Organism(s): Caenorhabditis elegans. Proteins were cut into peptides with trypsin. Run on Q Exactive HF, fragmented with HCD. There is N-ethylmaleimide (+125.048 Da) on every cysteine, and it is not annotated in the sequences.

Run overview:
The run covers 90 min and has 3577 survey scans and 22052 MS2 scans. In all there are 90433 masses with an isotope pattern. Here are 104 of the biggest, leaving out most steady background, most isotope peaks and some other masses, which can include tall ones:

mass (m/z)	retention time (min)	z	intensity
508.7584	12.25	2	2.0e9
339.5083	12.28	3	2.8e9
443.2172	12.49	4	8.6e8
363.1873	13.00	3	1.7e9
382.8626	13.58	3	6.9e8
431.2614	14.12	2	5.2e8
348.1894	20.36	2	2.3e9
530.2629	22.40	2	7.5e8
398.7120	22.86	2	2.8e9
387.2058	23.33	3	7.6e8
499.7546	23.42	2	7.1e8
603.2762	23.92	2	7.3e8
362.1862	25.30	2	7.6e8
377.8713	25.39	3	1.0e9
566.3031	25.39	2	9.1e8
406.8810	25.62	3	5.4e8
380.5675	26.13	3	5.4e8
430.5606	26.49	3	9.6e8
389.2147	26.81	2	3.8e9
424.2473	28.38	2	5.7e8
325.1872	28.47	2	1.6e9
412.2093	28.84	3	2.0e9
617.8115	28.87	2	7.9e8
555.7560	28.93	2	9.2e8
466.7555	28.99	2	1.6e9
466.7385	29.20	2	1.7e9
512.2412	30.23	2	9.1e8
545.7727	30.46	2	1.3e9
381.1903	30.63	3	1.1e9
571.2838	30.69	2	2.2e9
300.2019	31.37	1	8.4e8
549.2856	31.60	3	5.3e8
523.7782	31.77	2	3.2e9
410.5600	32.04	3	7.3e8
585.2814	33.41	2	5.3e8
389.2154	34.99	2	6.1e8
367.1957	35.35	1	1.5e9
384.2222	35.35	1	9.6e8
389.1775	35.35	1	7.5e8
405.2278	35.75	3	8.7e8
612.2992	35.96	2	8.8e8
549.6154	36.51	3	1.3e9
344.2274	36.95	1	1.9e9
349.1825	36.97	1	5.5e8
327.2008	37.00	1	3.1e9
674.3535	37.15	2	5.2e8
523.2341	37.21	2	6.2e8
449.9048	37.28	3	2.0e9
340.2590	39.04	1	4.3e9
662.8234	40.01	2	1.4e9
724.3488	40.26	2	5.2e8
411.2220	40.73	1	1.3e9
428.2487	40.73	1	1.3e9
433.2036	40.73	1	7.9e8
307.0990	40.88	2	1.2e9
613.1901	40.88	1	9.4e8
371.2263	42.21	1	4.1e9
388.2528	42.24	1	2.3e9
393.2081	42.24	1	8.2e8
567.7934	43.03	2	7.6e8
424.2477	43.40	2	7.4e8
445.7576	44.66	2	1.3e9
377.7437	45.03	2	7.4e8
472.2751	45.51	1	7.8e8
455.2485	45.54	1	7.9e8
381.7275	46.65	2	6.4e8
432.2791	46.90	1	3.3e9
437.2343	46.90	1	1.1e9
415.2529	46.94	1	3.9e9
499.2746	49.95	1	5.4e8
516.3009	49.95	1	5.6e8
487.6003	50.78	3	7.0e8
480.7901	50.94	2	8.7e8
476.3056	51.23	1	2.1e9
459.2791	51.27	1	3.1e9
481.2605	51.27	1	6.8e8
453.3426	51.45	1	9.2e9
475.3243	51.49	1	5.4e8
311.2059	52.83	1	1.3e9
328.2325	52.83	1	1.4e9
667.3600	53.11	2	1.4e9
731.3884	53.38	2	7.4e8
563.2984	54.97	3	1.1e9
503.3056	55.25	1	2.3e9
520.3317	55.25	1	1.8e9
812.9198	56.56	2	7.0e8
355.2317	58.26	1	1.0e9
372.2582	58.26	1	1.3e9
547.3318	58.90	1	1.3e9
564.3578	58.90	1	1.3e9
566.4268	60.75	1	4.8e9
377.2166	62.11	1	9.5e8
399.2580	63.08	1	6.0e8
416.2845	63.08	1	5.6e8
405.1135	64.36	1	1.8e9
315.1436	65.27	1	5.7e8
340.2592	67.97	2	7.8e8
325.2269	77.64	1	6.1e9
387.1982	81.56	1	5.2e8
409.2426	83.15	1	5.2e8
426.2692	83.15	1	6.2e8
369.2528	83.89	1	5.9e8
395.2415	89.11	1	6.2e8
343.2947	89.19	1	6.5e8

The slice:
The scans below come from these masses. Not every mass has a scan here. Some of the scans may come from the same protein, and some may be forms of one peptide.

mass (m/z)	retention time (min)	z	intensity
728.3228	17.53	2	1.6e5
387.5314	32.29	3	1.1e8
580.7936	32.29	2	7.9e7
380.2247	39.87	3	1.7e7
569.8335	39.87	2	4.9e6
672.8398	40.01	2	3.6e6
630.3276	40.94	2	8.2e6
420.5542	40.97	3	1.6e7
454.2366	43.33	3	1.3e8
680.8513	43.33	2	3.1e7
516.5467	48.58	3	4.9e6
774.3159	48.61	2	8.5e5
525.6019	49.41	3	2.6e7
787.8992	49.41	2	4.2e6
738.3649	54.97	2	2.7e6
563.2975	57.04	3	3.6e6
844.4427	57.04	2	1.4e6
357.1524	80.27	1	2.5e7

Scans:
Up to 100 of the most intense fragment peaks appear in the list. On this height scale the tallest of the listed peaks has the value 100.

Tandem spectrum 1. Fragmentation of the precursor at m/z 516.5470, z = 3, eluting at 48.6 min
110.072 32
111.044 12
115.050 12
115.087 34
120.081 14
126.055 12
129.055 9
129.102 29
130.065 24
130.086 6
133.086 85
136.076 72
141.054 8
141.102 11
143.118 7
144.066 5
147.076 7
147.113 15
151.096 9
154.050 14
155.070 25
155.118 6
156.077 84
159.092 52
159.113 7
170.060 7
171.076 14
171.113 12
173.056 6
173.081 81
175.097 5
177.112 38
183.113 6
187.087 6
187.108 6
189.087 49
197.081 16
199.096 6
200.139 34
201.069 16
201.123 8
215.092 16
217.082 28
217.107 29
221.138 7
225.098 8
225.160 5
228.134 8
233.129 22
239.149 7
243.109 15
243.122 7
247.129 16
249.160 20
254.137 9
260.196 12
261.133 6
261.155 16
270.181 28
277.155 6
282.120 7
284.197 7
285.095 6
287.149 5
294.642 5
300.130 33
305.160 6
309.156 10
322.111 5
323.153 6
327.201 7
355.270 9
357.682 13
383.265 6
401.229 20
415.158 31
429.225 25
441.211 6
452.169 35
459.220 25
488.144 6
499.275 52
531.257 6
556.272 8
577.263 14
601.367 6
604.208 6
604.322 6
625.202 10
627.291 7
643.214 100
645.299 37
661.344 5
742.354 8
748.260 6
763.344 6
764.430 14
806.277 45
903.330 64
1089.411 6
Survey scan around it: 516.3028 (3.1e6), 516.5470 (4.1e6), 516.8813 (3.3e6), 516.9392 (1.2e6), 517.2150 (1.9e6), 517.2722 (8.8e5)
Proposed peptide: SEK[+114.0429]WPYCDGSH
Probability: 99%
From: Kinesin like protein (klp-17, Q9NL51)
What each peak is:
y5+ 643.214
y1+ 156.077
imm(Y) 136.076
y7+ 903.330
imm(W) 159.092
a2+ 189.087
y6+ 806.277
b4+ 645.299
y7++ 452.169
y3+ 300.130
imm(H) 110.072
y4+ 415.158
b2+ 217.082
internal K[+114.0429]W 429.225
b3+ 459.220
internal K[+114.0429]W-CO 401.229
y2+ 243.109
y5-H2O+ 625.202
b5+ 742.354
y2-H2O+ 225.098
b4-H2O+ 627.291
y3-H2O+ 282.120
y8+ 1089.411
internal DG 173.056
internal PYCDGS 748.260
b4++ 323.153
internal PYCD 604.208
b3-H2O+ 441.211
internal CDGS 488.144
y5++ 322.111

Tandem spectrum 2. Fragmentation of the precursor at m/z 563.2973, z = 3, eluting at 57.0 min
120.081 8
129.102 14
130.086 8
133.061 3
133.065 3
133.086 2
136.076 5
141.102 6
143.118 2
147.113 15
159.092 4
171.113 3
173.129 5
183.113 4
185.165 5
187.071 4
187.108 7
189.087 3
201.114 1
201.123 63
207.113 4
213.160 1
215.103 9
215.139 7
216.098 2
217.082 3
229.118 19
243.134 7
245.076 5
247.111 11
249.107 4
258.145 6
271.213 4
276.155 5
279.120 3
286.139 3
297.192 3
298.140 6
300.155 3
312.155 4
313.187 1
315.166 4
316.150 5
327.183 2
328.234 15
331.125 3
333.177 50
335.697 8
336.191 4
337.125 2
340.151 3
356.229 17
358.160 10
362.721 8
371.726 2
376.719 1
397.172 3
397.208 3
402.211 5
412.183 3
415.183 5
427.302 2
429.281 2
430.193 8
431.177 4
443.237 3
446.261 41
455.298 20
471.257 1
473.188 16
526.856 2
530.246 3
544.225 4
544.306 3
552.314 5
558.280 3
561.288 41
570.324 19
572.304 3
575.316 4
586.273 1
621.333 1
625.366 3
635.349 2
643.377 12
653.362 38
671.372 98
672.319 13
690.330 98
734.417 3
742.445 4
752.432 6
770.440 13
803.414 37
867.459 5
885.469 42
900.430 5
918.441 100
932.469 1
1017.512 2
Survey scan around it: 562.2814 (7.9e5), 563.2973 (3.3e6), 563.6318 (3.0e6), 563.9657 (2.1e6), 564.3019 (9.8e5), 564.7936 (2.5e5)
Proposed peptide: K[+114.0429]IVDTVDIEDIGEK
Probability: 99%
From: Kinesin like protein (klp-17, Q9NL51)
What each peak is:
y8+ 918.441
b5+ 671.372
y6+ 690.330
internal TV 201.123
y3+ 333.177
b7+ 885.469
y5+ 561.288
y4+ 446.261
b5-H2O+ 653.362
y7+ 803.414
b3+ 455.298
internal DI 229.118
b4+ 570.324
b2+ 356.229
internal DIED 473.188
a2+ 328.234
y1+ 147.113
y1-H2O+ 129.102
y6-H2O+ 672.319
b6+ 770.440
a5+ 643.377
internal DIE 358.160
internal VD 215.103
y1-NH3+ 130.086
internal IE-CO 215.139
internal IE 243.134
internal VD-CO 187.108
b6-H2O+ 752.432
y2-H2O+ 258.145
y3-NH3+ 316.150
y8-H2O+ 900.430
b4-H2O+ 552.314
internal IV-CO 185.165
internal ED 245.076
b7-H2O+ 867.459
y2+ 276.155
internal TV-CO 173.129
y7++ 402.211
internal EDIG 415.183
a6+ 742.445
internal GE 187.071
y3-H2O+ 315.166
internal DTVD 431.177
internal TV-H2O 183.113
b5++ 336.191
internal DT 217.082
internal IGE 300.155
b7++ 443.237
internal DIG 286.139
internal DIE-H2O 340.151
internal IG 171.113
internal DT-CO 189.087
internal IG-CO 143.118
b5-H2O++ 327.183
a3+ 427.302
y9+ 1017.512
b6-H2O++ 376.719
internal IV 213.160

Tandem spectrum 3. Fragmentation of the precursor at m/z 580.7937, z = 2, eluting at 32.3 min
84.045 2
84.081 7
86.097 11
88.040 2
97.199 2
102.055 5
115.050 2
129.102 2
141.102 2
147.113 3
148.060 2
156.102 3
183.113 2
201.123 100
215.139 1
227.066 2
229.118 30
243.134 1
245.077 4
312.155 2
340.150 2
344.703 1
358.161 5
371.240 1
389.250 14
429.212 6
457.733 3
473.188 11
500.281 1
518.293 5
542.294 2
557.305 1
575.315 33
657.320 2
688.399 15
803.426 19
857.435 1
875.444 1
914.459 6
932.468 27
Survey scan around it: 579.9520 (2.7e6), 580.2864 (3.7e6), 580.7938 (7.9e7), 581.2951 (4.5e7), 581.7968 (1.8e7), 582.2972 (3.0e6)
Proposed peptide: DIEDIGEK[+114.0429]K
Probability: 99%
From: Kinesin like protein (klp-17, Q9NL51)
What each peak is:
a2+ 201.123
y4+ 575.315
b2+ 229.118
y7+ 932.468
y6+ 803.426
y5+ 688.399
y2+ 389.250
imm(L/I) 86.097
b4+ 473.188
imm(K-NH3) 84.081
internal GEK[+114.0429] 429.212
y7-H2O+ 914.459
b3+ 358.161
y3+ 518.293
imm(E) 102.055
internal ED 245.077
y7-H2O++ 457.733
y1+ 147.113
b3-H2O+ 340.150
imm(E-H2O) 84.045
y1-H2O+ 129.102
internal ED-H2O 227.066
internal IGEK[+114.0429] 542.294
a1+ 88.040
y2-H2O+ 371.240
internal IE 243.134
y4-H2O+ 557.305
y3-H2O+ 500.281
y5++ 344.703
internal IE-CO 215.139

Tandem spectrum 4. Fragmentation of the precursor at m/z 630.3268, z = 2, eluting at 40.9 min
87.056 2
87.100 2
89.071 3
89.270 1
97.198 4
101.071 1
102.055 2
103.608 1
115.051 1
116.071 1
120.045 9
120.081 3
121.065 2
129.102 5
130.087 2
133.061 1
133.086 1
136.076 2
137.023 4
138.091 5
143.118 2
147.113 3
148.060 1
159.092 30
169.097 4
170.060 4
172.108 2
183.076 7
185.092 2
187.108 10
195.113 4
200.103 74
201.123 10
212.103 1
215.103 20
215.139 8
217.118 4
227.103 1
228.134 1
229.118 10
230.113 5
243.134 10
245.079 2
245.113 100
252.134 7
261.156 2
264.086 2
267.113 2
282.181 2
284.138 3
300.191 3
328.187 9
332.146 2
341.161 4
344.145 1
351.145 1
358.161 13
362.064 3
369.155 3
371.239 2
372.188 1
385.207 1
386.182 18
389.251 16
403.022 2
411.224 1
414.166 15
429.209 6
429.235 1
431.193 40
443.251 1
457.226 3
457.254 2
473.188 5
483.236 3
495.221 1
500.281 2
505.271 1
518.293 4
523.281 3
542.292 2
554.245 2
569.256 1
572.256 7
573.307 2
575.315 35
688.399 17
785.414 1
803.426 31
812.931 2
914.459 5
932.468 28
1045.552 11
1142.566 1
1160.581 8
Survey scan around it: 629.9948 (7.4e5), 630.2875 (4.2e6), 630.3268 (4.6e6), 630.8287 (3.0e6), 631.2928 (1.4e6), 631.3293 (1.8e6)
Relative to scan 3, this peptide measures about 99.07 Da heavier. Recurring here: scan 3's y1+, y2+, y3+, y4+, y5+, y6+ and y7+. Moved by the same mass: that scan's b2+ to 328.187 (b3+ here), b3+ to 457.226 (b4+ here), b4+ to 572.256 (b5+ here).
Proposed peptide: VDIEDIGEK[+114.0429]K
Probability: 99%
From: Kinesin like protein (klp-17, Q9NL51)
What each peak is:
y4+ 575.315
y6+ 803.426
y7+ 932.468
b2+ 215.103
y5+ 688.399
y2+ 389.251
internal DIE 358.161
y8+ 1045.552
a2+ 187.108
b3+ 328.187
y9+ 1160.581
b5+ 572.256
internal GEK[+114.0429] 429.209
y1-H2O+ 129.102
internal DIED 473.188
y7-H2O+ 914.459
y3+ 518.293
b4+ 457.226
y8++ 523.281
y1+ 147.113
a3+ 300.191
imm(E) 102.055
y2-H2O+ 371.239
internal IGEK[+114.0429] 542.292
y3-H2O+ 500.281
y1-NH3+ 130.087
b5-H2O+ 554.245
y9-H2O+ 1142.566
y6-H2O+ 785.414
a4+ 429.235

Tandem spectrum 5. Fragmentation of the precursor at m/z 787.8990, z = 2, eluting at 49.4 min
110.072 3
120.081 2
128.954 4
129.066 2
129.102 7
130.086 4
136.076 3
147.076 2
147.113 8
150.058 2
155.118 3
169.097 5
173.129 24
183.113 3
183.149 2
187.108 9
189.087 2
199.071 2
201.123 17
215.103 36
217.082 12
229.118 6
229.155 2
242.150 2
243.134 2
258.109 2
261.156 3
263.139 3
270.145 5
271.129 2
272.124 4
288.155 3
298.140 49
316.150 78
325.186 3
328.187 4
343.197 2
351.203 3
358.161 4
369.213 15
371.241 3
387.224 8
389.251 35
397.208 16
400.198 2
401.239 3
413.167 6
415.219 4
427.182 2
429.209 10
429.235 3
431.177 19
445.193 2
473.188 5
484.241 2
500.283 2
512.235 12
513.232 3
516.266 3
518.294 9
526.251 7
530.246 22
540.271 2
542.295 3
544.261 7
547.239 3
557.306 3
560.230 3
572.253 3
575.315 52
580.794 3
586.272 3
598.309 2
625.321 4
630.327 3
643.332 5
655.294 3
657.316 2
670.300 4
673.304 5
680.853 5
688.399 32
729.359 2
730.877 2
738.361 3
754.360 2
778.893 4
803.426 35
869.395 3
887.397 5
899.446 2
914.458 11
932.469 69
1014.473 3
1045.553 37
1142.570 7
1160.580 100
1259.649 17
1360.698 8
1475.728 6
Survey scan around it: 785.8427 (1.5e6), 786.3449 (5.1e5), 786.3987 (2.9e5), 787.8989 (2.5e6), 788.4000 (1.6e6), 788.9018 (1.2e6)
Compared with scan 4, the neutral mass is about 315.14 Da heavier. The peaks in common include that scan's y2+, y3+, y4+, y5+, y6+, y7+, y8+ and y9+. Moved by the same mass, divided by the ion's charge: scan 4's b3+ to 643.332 (b6+ here), b5+ to 887.397 (b8+ here), y8++ to 680.853 (y11++ here).
Proposed peptide: VDTVDIEDIGEK[+114.0429]K
Probability: 99%
From: Kinesin like protein (klp-17, Q9NL51)
What each peak is:
y9+ 1160.580
b3+ 316.150
y7+ 932.469
y4+ 575.315
b3-H2O+ 298.140
y8+ 1045.553
b2+ 215.103
y2+ 389.251
y6+ 803.426
y5+ 688.399
internal TV-CO 173.129
b5+ 530.246
internal DTVD 431.177
internal TV 201.123
y10+ 1259.649
b4-H2O+ 397.208
b5-H2O+ 512.235
internal DT 217.082
y7-H2O+ 914.458
internal GEK[+114.0429] 429.209
a2+ 187.108
y3+ 518.294
a4+ 387.224
y11+ 1360.698
y1+ 147.113
y9-H2O+ 1142.570
y1-H2O+ 129.102
internal DI 229.118
y12+ 1475.728
b6+ 643.332
y11++ 680.853
internal DIED 473.188
b8+ 887.397
b4+ 415.219
parent-H2O++ 778.893
b6-H2O+ 625.321
internal DIE 358.161
internal VDI 328.187
y1-NH3+ 130.086
internal IGEK[+114.0429] 542.295
b8-H2O+ 869.395
y9++ 580.794
internal TVDI 429.235
y10++ 630.327
internal TV-H2O 183.113
y2-H2O+ 371.241
a3+ 288.155
y12++ 738.361
y4-H2O+ 557.306
y12-H2O++ 729.359
internal DT-H2O 199.071
y3-H2O+ 500.283
internal IE 243.134
internal DT-CO 189.087
b7-H2O+ 754.360

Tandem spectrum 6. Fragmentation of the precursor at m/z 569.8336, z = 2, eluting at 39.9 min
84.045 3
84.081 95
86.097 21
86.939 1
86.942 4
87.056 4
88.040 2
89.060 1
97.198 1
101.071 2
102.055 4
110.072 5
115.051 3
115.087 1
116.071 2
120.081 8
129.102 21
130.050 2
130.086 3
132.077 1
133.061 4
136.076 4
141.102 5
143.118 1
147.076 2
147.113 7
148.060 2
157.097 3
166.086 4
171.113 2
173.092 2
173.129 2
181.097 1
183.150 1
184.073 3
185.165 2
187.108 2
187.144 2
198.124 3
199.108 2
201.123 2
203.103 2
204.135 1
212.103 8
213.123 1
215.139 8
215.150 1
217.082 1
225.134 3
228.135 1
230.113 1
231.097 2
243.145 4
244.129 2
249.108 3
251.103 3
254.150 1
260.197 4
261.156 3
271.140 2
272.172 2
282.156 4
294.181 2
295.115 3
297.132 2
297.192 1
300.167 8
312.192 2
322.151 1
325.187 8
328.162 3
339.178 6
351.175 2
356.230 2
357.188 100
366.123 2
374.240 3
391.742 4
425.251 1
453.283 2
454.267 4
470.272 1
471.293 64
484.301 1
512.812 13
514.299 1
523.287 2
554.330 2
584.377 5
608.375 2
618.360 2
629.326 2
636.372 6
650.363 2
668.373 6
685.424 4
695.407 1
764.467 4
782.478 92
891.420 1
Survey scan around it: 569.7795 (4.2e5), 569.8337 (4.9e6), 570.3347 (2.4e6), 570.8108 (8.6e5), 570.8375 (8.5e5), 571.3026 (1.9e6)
Proposed peptide: GGK[+114.0429]PTIPNIK
Probability: 99%
From: Glutathione reductase, mitochondrial (gsr-1, Q93379)
What each peak is:
b3+ 357.188
imm(K-NH3) 84.081
y7+ 782.478
y4+ 471.293
y1-H2O+ 129.102
imm(L/I) 86.097
y8++ 512.812
internal GK[+114.0429] 300.167
internal TI 215.139
internal IPN 325.187
internal PN 212.103
y1+ 147.113
b3-H2O+ 339.178
b6+ 668.373
internal PTIPNI 636.372
y5+ 584.377
y7-H2O+ 764.467
y2+ 260.197
y6+ 685.424
y7++ 391.742
a2+ 87.056
y4-NH3+ 454.267
b2+ 115.051
y1-NH3+ 130.086
y3+ 374.240
internal K[+114.0429]PTI 554.330
b6-H2O+ 650.363
internal GK[+114.0429]-CO 272.172
internal PT 199.108
internal PTIPN 523.287
internal TI-CO 187.144
internal PTI-H2O 294.181
internal PT-CO 171.113
y3-H2O+ 356.230
y4-H2O+ 453.283
internal PTI 312.192
internal PT-H2O 181.097
internal NI 228.135

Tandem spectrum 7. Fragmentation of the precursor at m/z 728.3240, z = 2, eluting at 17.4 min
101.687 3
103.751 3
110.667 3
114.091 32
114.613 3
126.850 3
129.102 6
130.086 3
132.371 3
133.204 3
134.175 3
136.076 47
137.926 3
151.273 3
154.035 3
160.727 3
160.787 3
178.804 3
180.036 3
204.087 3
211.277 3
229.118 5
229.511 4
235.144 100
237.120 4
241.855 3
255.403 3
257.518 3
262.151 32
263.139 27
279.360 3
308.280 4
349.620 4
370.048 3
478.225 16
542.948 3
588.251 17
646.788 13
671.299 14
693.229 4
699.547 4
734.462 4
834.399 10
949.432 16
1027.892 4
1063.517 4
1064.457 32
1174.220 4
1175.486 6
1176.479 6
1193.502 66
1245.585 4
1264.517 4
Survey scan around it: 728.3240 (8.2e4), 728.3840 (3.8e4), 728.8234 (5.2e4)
Proposed peptide: not identified

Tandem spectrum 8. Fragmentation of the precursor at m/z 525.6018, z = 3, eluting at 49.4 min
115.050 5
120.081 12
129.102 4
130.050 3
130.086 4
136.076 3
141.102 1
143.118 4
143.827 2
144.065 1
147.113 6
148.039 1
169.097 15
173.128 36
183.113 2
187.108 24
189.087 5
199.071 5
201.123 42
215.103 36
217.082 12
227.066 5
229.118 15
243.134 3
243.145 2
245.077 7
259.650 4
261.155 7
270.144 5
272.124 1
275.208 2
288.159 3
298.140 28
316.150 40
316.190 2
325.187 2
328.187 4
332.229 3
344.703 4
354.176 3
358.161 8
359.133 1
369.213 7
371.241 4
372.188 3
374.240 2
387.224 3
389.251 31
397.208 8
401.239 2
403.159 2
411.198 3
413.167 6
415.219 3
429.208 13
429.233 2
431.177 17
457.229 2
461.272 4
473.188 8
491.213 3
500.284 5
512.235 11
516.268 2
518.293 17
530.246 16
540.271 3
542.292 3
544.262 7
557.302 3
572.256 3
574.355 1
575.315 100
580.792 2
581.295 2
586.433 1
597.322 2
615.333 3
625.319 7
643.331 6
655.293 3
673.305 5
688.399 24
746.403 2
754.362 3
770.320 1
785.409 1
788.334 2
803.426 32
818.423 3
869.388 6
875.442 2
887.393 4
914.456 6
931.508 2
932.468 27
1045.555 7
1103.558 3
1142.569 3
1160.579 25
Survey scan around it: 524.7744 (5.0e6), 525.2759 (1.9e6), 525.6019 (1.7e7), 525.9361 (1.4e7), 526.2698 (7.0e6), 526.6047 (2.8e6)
Same neutral mass as scan 5, in a different charge state and at about the same time. The peaks in common include that scan's y3+, y4+, y5+, y6+, y7+, y8+, y9+ and y9++.
Proposed peptide: VDTVDIEDIGEK[+114.0429]K
Probability: 99%
From: Kinesin like protein (klp-17, Q9NL51)
What each peak is:
y4+ 575.315
internal TV 201.123
b3+ 316.150
internal TV-CO 173.128
b2+ 215.103
y6+ 803.426
y2+ 389.251
b3-H2O+ 298.140
y7+ 932.468
y9+ 1160.579
a2+ 187.108
y5+ 688.399
y3+ 518.293
internal DTVD 431.177
b5+ 530.246
internal DI 229.118
internal GEK[+114.0429] 429.208
internal DT 217.082
b5-H2O+ 512.235
internal DIED 473.188
internal DIE 358.161
b4-H2O+ 397.208
y8+ 1045.555
b6-H2O+ 625.319
internal ED 245.077
y1+ 147.113
b6+ 643.331
y7-H2O+ 914.456
b8-H2O+ 869.388
internal ED-H2O 227.066
y3-H2O+ 500.284
internal DT-CO 189.087
internal DT-H2O 199.071
y1-H2O+ 129.102
y1-NH3+ 130.086
y5++ 344.703
internal VDI 328.187
b8+ 887.393
y2-H2O+ 371.241
y3++ 259.650
internal IGEK[+114.0429] 542.292
b4+ 415.219
internal EK[+114.0429] 372.188
b7-H2O+ 754.362
internal IE 243.134
y4-H2O+ 557.302
y9-H2O+ 1142.569
a6+ 615.333
a4+ 387.224
internal GEK[+114.0429]-H2O 411.198
y4++ 288.159
internal EK[+114.0429]-H2O 354.176
internal TV-H2O 183.113
internal VDIE 457.229
y9++ M+1 581.295
y9++ 580.792
internal TVDI 429.233
y6-H2O+ 785.409

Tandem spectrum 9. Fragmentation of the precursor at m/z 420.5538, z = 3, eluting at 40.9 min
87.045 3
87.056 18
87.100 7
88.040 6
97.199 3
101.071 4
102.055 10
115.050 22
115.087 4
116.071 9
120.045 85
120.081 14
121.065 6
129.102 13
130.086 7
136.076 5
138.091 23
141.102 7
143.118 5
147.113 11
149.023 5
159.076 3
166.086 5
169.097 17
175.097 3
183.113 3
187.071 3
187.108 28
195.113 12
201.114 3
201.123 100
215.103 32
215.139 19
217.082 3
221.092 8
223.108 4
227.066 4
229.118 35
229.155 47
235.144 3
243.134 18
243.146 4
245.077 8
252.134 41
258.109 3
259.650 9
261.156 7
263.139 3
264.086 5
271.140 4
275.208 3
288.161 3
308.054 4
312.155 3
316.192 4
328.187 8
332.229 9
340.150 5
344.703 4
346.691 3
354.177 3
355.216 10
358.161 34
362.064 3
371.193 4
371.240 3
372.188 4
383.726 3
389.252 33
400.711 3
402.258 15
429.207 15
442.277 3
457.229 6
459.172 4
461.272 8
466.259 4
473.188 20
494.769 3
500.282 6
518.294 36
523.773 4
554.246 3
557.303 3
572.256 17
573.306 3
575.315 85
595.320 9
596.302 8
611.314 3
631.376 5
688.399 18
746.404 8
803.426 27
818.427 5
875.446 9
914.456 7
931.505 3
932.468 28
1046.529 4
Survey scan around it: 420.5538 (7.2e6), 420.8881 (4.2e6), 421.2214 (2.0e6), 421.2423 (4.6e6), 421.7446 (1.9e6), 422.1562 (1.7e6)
Same neutral mass as scan 4, in a different charge state and at about the same time. Shared peaks include scan 4's b5+, y1+, y2+, y3+, y4+, y5+, y6+ and y7+.
Proposed peptide: VDIEDIGEK[+114.0429]K
Probability: 99%
From: Kinesin like protein (klp-17, Q9NL51)
What each peak is:
y4+ 575.315
y3+ 518.294
internal DIE 358.161
y2+ 389.252
b2+ 215.103
a2+ 187.108
y7+ 932.468
y6+ 803.426
internal DIED 473.188
y5+ 688.399
b5+ 572.256
internal GEK[+114.0429] 429.207
y1-H2O+ 129.102
y1+ 147.113
imm(E) 102.055
y3++ 259.650
b3+ 328.187
y1-NH3+ 130.086
y7-H2O+ 914.456
imm(D) 88.040
y3-H2O+ 500.282
b4+ 457.229
internal DIE-H2O 340.150
y5++ 344.703
y4++ 288.161
y4-H2O+ 557.303
y2-H2O+ 371.240
b5-H2O+ 554.246

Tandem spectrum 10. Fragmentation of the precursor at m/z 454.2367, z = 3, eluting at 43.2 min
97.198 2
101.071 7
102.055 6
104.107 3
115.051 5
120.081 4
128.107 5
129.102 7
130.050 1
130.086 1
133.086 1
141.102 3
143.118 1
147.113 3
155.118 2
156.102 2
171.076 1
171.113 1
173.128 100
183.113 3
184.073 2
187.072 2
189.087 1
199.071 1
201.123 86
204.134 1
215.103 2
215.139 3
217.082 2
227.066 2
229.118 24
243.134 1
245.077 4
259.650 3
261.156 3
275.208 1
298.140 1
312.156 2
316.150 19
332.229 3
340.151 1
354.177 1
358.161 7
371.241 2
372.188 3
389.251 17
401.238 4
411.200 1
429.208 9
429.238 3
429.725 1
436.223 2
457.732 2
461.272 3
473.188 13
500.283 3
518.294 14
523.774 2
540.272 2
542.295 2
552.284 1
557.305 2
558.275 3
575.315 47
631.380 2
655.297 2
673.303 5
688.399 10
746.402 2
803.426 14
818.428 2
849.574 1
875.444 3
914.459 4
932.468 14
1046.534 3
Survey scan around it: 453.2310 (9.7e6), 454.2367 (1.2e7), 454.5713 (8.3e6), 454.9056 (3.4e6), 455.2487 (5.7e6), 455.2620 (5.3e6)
Relative to scan 9, this peptide measures about 101.05 Da heavier. The peaks in common include scan 9's y1+, y2+, y3+, y3++, y4+, y5+, y6+ and y7+. Shifted by that mass: scan 9's b2+ to 316.150 (b3+ here), b3+ to 429.238 (b4+ here), b4+ to 558.275 (b5+ here), b5+ to 673.303 (b6+ here).
Proposed peptide: TVDIEDIGEK[+114.0429]K
Probability: 99%
From: Kinesin like protein (klp-17, Q9NL51)
What each peak is:
a2+ 173.128
b2+ 201.123
y4+ 575.315
internal DI 229.118
b3+ 316.150
y2+ 389.251
y6+ 803.426
y3+ 518.294
y7+ 932.468
internal DIED 473.188
y5+ 688.399
internal GEK[+114.0429] 429.208
y1-H2O+ 129.102
internal DIE 358.161
imm(E) 102.055
b6+ 673.303
y7-H2O+ 914.459
a4+ 401.238
internal ED 245.077
b4+ 429.238
y3-H2O+ 500.283
y1+ 147.113
b2-H2O+ 183.113
internal IE-CO 215.139
b5+ 558.275
internal EK[+114.0429] 372.188
y3++ 259.650
internal ED-CO 217.082
y7-H2O++ 457.732
y4-H2O+ 557.305
internal GE 187.072
internal IGEK[+114.0429] 542.295
b6-H2O+ 655.297
internal VD 215.103
y2-H2O+ 371.241
internal ED-H2O 227.066
internal EK[+114.0429]-H2O 354.177
internal IE 243.134
internal IG-CO 143.118
b3-H2O+ 298.140
internal DIE-H2O 340.151
y1-NH3+ 130.086
internal IG 171.113
internal GEK[+114.0429]-H2O 411.200

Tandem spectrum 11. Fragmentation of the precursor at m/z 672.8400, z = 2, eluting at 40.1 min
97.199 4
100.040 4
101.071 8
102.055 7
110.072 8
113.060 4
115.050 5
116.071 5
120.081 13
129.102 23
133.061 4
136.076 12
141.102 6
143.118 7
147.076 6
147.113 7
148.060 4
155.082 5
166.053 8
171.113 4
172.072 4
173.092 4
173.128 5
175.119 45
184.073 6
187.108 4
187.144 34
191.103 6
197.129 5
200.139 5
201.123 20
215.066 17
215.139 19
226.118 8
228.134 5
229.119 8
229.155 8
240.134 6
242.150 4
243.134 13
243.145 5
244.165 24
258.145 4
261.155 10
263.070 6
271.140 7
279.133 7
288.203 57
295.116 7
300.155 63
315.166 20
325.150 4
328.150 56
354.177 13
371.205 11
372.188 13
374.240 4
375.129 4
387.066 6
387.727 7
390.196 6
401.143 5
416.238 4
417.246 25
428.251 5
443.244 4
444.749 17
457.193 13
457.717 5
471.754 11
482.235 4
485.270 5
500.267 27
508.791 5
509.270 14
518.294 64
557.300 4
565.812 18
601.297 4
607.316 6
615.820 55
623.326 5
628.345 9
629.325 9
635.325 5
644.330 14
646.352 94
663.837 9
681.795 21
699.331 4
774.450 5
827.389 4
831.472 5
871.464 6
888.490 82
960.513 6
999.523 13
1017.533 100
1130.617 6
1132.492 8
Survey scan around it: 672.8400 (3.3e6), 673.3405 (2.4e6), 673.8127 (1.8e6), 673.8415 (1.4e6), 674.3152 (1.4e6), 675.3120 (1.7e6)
Proposed peptide: [+42.0106]-GDIEK[+114.0429]QTEIR
Probability: 99%
From: Large ribosomal subunit protein uL5B (rpl-11.2, Q19162)
What each peak is:
y7+ 1017.533
y5+ 646.352
y6+ 888.490
y4+ 518.294
a3+ 300.155
y2+ 288.203
b3+ 328.150
y1+ 175.119
y7-H2O++ 500.267
y3+ 417.246
y5-NH3++ 315.166
internal DI-CO 201.123
internal IE-CO 215.139
y8++ 565.812
y6++ 444.749
b2+ 215.066
y7++ 509.270
internal EK[+114.0429]-H2O 354.177
internal EK[+114.0429] 372.188
internal IE 243.134
b4+ 457.193
y7-H2O+ 999.523
internal K[+114.0429]Q 371.205
y5-H2O+ 628.345
parent-H2O++ 663.837
y5-NH3+ 629.325
internal DI 229.119
imm(Q) 101.071
imm(E) 102.055
y6-NH3+ 871.464
y8+ 1130.617
y9++ 623.326
internal IEK[+114.0429] 485.270
internal EK[+114.0429]QT 601.297
b5+ 699.331
b1+ 100.040
b6+ 827.389
y8-NH3++ 557.300

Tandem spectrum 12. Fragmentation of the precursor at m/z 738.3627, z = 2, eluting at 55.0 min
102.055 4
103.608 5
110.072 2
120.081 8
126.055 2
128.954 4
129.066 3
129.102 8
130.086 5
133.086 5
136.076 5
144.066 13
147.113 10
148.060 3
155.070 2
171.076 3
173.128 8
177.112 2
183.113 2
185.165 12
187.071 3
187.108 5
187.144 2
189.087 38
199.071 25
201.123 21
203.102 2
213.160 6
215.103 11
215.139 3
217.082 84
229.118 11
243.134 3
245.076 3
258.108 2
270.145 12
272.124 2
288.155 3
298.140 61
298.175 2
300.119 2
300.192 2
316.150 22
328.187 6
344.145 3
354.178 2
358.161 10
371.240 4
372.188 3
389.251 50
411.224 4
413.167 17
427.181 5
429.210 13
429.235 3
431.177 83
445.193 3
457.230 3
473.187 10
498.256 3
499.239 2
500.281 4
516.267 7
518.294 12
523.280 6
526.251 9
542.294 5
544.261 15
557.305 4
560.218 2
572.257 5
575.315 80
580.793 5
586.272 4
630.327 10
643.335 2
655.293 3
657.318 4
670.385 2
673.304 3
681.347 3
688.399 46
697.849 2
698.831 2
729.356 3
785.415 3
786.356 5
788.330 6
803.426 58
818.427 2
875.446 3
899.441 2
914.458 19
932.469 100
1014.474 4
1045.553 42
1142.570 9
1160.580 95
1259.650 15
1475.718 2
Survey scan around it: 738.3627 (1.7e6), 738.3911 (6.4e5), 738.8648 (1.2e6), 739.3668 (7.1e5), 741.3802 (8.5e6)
Compared with scan 5, this peptide measures about 99.07 Da lighter. Shared peaks include that scan's y5+, y6+, y7+, y8+, y9+, y9++, y10+ and y10++. Shifted by that mass: scan 5's b3+ to 217.082 (b2+ here), b4+ to 316.150 (b3+ here), b5+ to 431.177 (b4+ here), b6+ to 544.261 (b5+ here), b8+ to 788.330 (b7+ here).
Proposed peptide: DTVDIEDIGEK[+114.0429]K
Probability: 99%
From: Kinesin like protein (klp-17, Q9NL51)
What each peak is:
y7+ 932.469
y9+ 1160.580
b2+ 217.082
b4+ 431.177
y4+ 575.315
b3-H2O+ 298.140
y6+ 803.426
y2+ 389.251
y5+ 688.399
y8+ 1045.553
a2+ 189.087
b2-H2O+ 199.071
b3+ 316.150
internal TV 201.123
y7-H2O+ 914.458
b4-H2O+ 413.167
b5+ 544.261
y10+ 1259.650
internal GEK[+114.0429] 429.210
y3+ 518.294
internal DI 229.118
internal VD 215.103
internal DIE 358.161
internal DIED 473.187
y1+ 147.113
y10++ 630.327
b5-H2O+ 526.251
y9-H2O+ 1142.570
y1-H2O+ 129.102
internal TV-CO 173.128
a5+ 516.267
internal VDI 328.187
b7+ 788.330
y8++ 523.280
y9++ 580.793
y1-NH3+ 130.086
internal IGEK[+114.0429] 542.294
internal VD-CO 187.108
y2-H2O+ 371.240
y3-H2O+ 500.281
imm(E) 102.055
y4-H2O+ 557.305
internal EK[+114.0429] 372.188
internal IE-CO 215.139
b6+ 673.304
b6-H2O+ 655.293
internal TVDI 429.235
a3+ 288.155
internal IE 243.134
y6-H2O+ 785.415
internal ED 245.076
internal GE 187.071
parent-H2O++ 729.356
internal VDIE 457.230
internal EK[+114.0429]-H2O 354.178
parent+ 1475.718
internal TV-H2O 183.113
y5-H2O+ 670.385

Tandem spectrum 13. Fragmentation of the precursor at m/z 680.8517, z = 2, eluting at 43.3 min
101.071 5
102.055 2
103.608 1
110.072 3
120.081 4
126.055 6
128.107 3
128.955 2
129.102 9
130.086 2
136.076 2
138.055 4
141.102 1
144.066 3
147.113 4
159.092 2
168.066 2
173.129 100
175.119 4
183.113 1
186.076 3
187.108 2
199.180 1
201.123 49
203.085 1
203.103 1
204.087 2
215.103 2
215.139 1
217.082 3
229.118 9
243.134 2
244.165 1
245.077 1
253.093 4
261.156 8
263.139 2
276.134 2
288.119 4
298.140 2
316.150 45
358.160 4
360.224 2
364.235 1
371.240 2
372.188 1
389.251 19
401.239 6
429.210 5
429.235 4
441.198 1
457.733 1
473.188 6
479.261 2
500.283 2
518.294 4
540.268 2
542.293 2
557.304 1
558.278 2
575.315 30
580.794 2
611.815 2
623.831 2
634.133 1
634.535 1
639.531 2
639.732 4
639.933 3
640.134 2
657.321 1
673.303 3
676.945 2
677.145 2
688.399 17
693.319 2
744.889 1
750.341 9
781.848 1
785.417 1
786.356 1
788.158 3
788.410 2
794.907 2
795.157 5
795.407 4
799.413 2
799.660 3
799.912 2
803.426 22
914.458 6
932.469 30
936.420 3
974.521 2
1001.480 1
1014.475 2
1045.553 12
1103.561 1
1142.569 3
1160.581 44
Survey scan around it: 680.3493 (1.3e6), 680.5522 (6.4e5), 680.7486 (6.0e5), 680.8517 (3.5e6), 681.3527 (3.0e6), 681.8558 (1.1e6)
Same neutral mass as scan 10, at another charge and at about the same time. Recurring here: scan 10's b6+, y1+, y2+, y3+, y4+, y5+, y6+ and y7+.
Proposed peptide: TVDIEDIGEK[+114.0429]K
Probability: 99%
From: Kinesin like protein (klp-17, Q9NL51)
What each peak is:
a2+ 173.129
b2+ 201.123
b3+ 316.150
y9+ 1160.581
y7+ 932.469
y4+ 575.315
y6+ 803.426
y2+ 389.251
y5+ 688.399
y8+ 1045.553
y1-H2O+ 129.102
internal DI 229.118
internal DIED 473.188
y7-H2O+ 914.458
a4+ 401.239
internal GEK[+114.0429] 429.210
internal DIE 358.160
y3+ 518.294
y1+ 147.113
b4+ 429.235
internal ED-CO 217.082
y9-H2O+ 1142.569
b6+ 673.303
b3-H2O+ 298.140
b5+ 558.278
internal IE 243.134
b5-H2O+ 540.268
y3-H2O+ 500.283
internal VD 215.103
internal IGEK[+114.0429] 542.293
imm(E) 102.055
y1-NH3+ 130.086
y2-H2O+ 371.240
y9++ 580.794
internal VD-CO 187.108
internal IE-CO 215.139
b2-H2O+ 183.113
y4-H2O+ 557.304
y7-H2O++ 457.733
y6-H2O+ 785.417
internal ED 245.077
internal EK[+114.0429] 372.188

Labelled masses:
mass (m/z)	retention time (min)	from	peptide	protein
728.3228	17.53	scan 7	unassigned	-
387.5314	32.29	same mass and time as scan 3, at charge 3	DIEDIGEK[+114.0429]K	klp-17
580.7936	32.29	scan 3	DIEDIGEK[+114.0429]K	klp-17
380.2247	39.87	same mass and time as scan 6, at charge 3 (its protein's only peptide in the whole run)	GGK[+114.0429]PTIPNIK	gsr-1 (rests on one peptide)
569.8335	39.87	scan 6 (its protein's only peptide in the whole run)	GGK[+114.0429]PTIPNIK	gsr-1 (rests on one peptide)
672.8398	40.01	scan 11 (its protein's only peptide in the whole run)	[+42.0106]-GDIEK[+114.0429]QTEIR	rpl-11.2 (rests on one peptide)
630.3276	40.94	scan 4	VDIEDIGEK[+114.0429]K	klp-17
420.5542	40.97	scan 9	VDIEDIGEK[+114.0429]K	klp-17
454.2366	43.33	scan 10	TVDIEDIGEK[+114.0429]K	klp-17
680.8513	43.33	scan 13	TVDIEDIGEK[+114.0429]K	klp-17
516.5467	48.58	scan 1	SEK[+114.0429]WPYCDGSH	klp-17
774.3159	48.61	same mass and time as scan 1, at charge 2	SEK[+114.0429]WPYCDGSH	klp-17
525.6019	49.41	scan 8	VDTVDIEDIGEK[+114.0429]K	klp-17
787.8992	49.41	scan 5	VDTVDIEDIGEK[+114.0429]K	klp-17
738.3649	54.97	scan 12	DTVDIEDIGEK[+114.0429]K	klp-17
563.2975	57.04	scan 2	K[+114.0429]IVDTVDIEDIGEK	klp-17
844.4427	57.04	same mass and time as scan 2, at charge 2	K[+114.0429]IVDTVDIEDIGEK	klp-17
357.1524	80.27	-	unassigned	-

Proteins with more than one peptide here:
- Scans 1, 2, 3, 4, 5, 8, 9, 10, 12 and 13: 7 peptides of Kinesin like protein (klp-17, Q9NL51). These scans cover residues 81-95 and 103-113 of its 605 residues.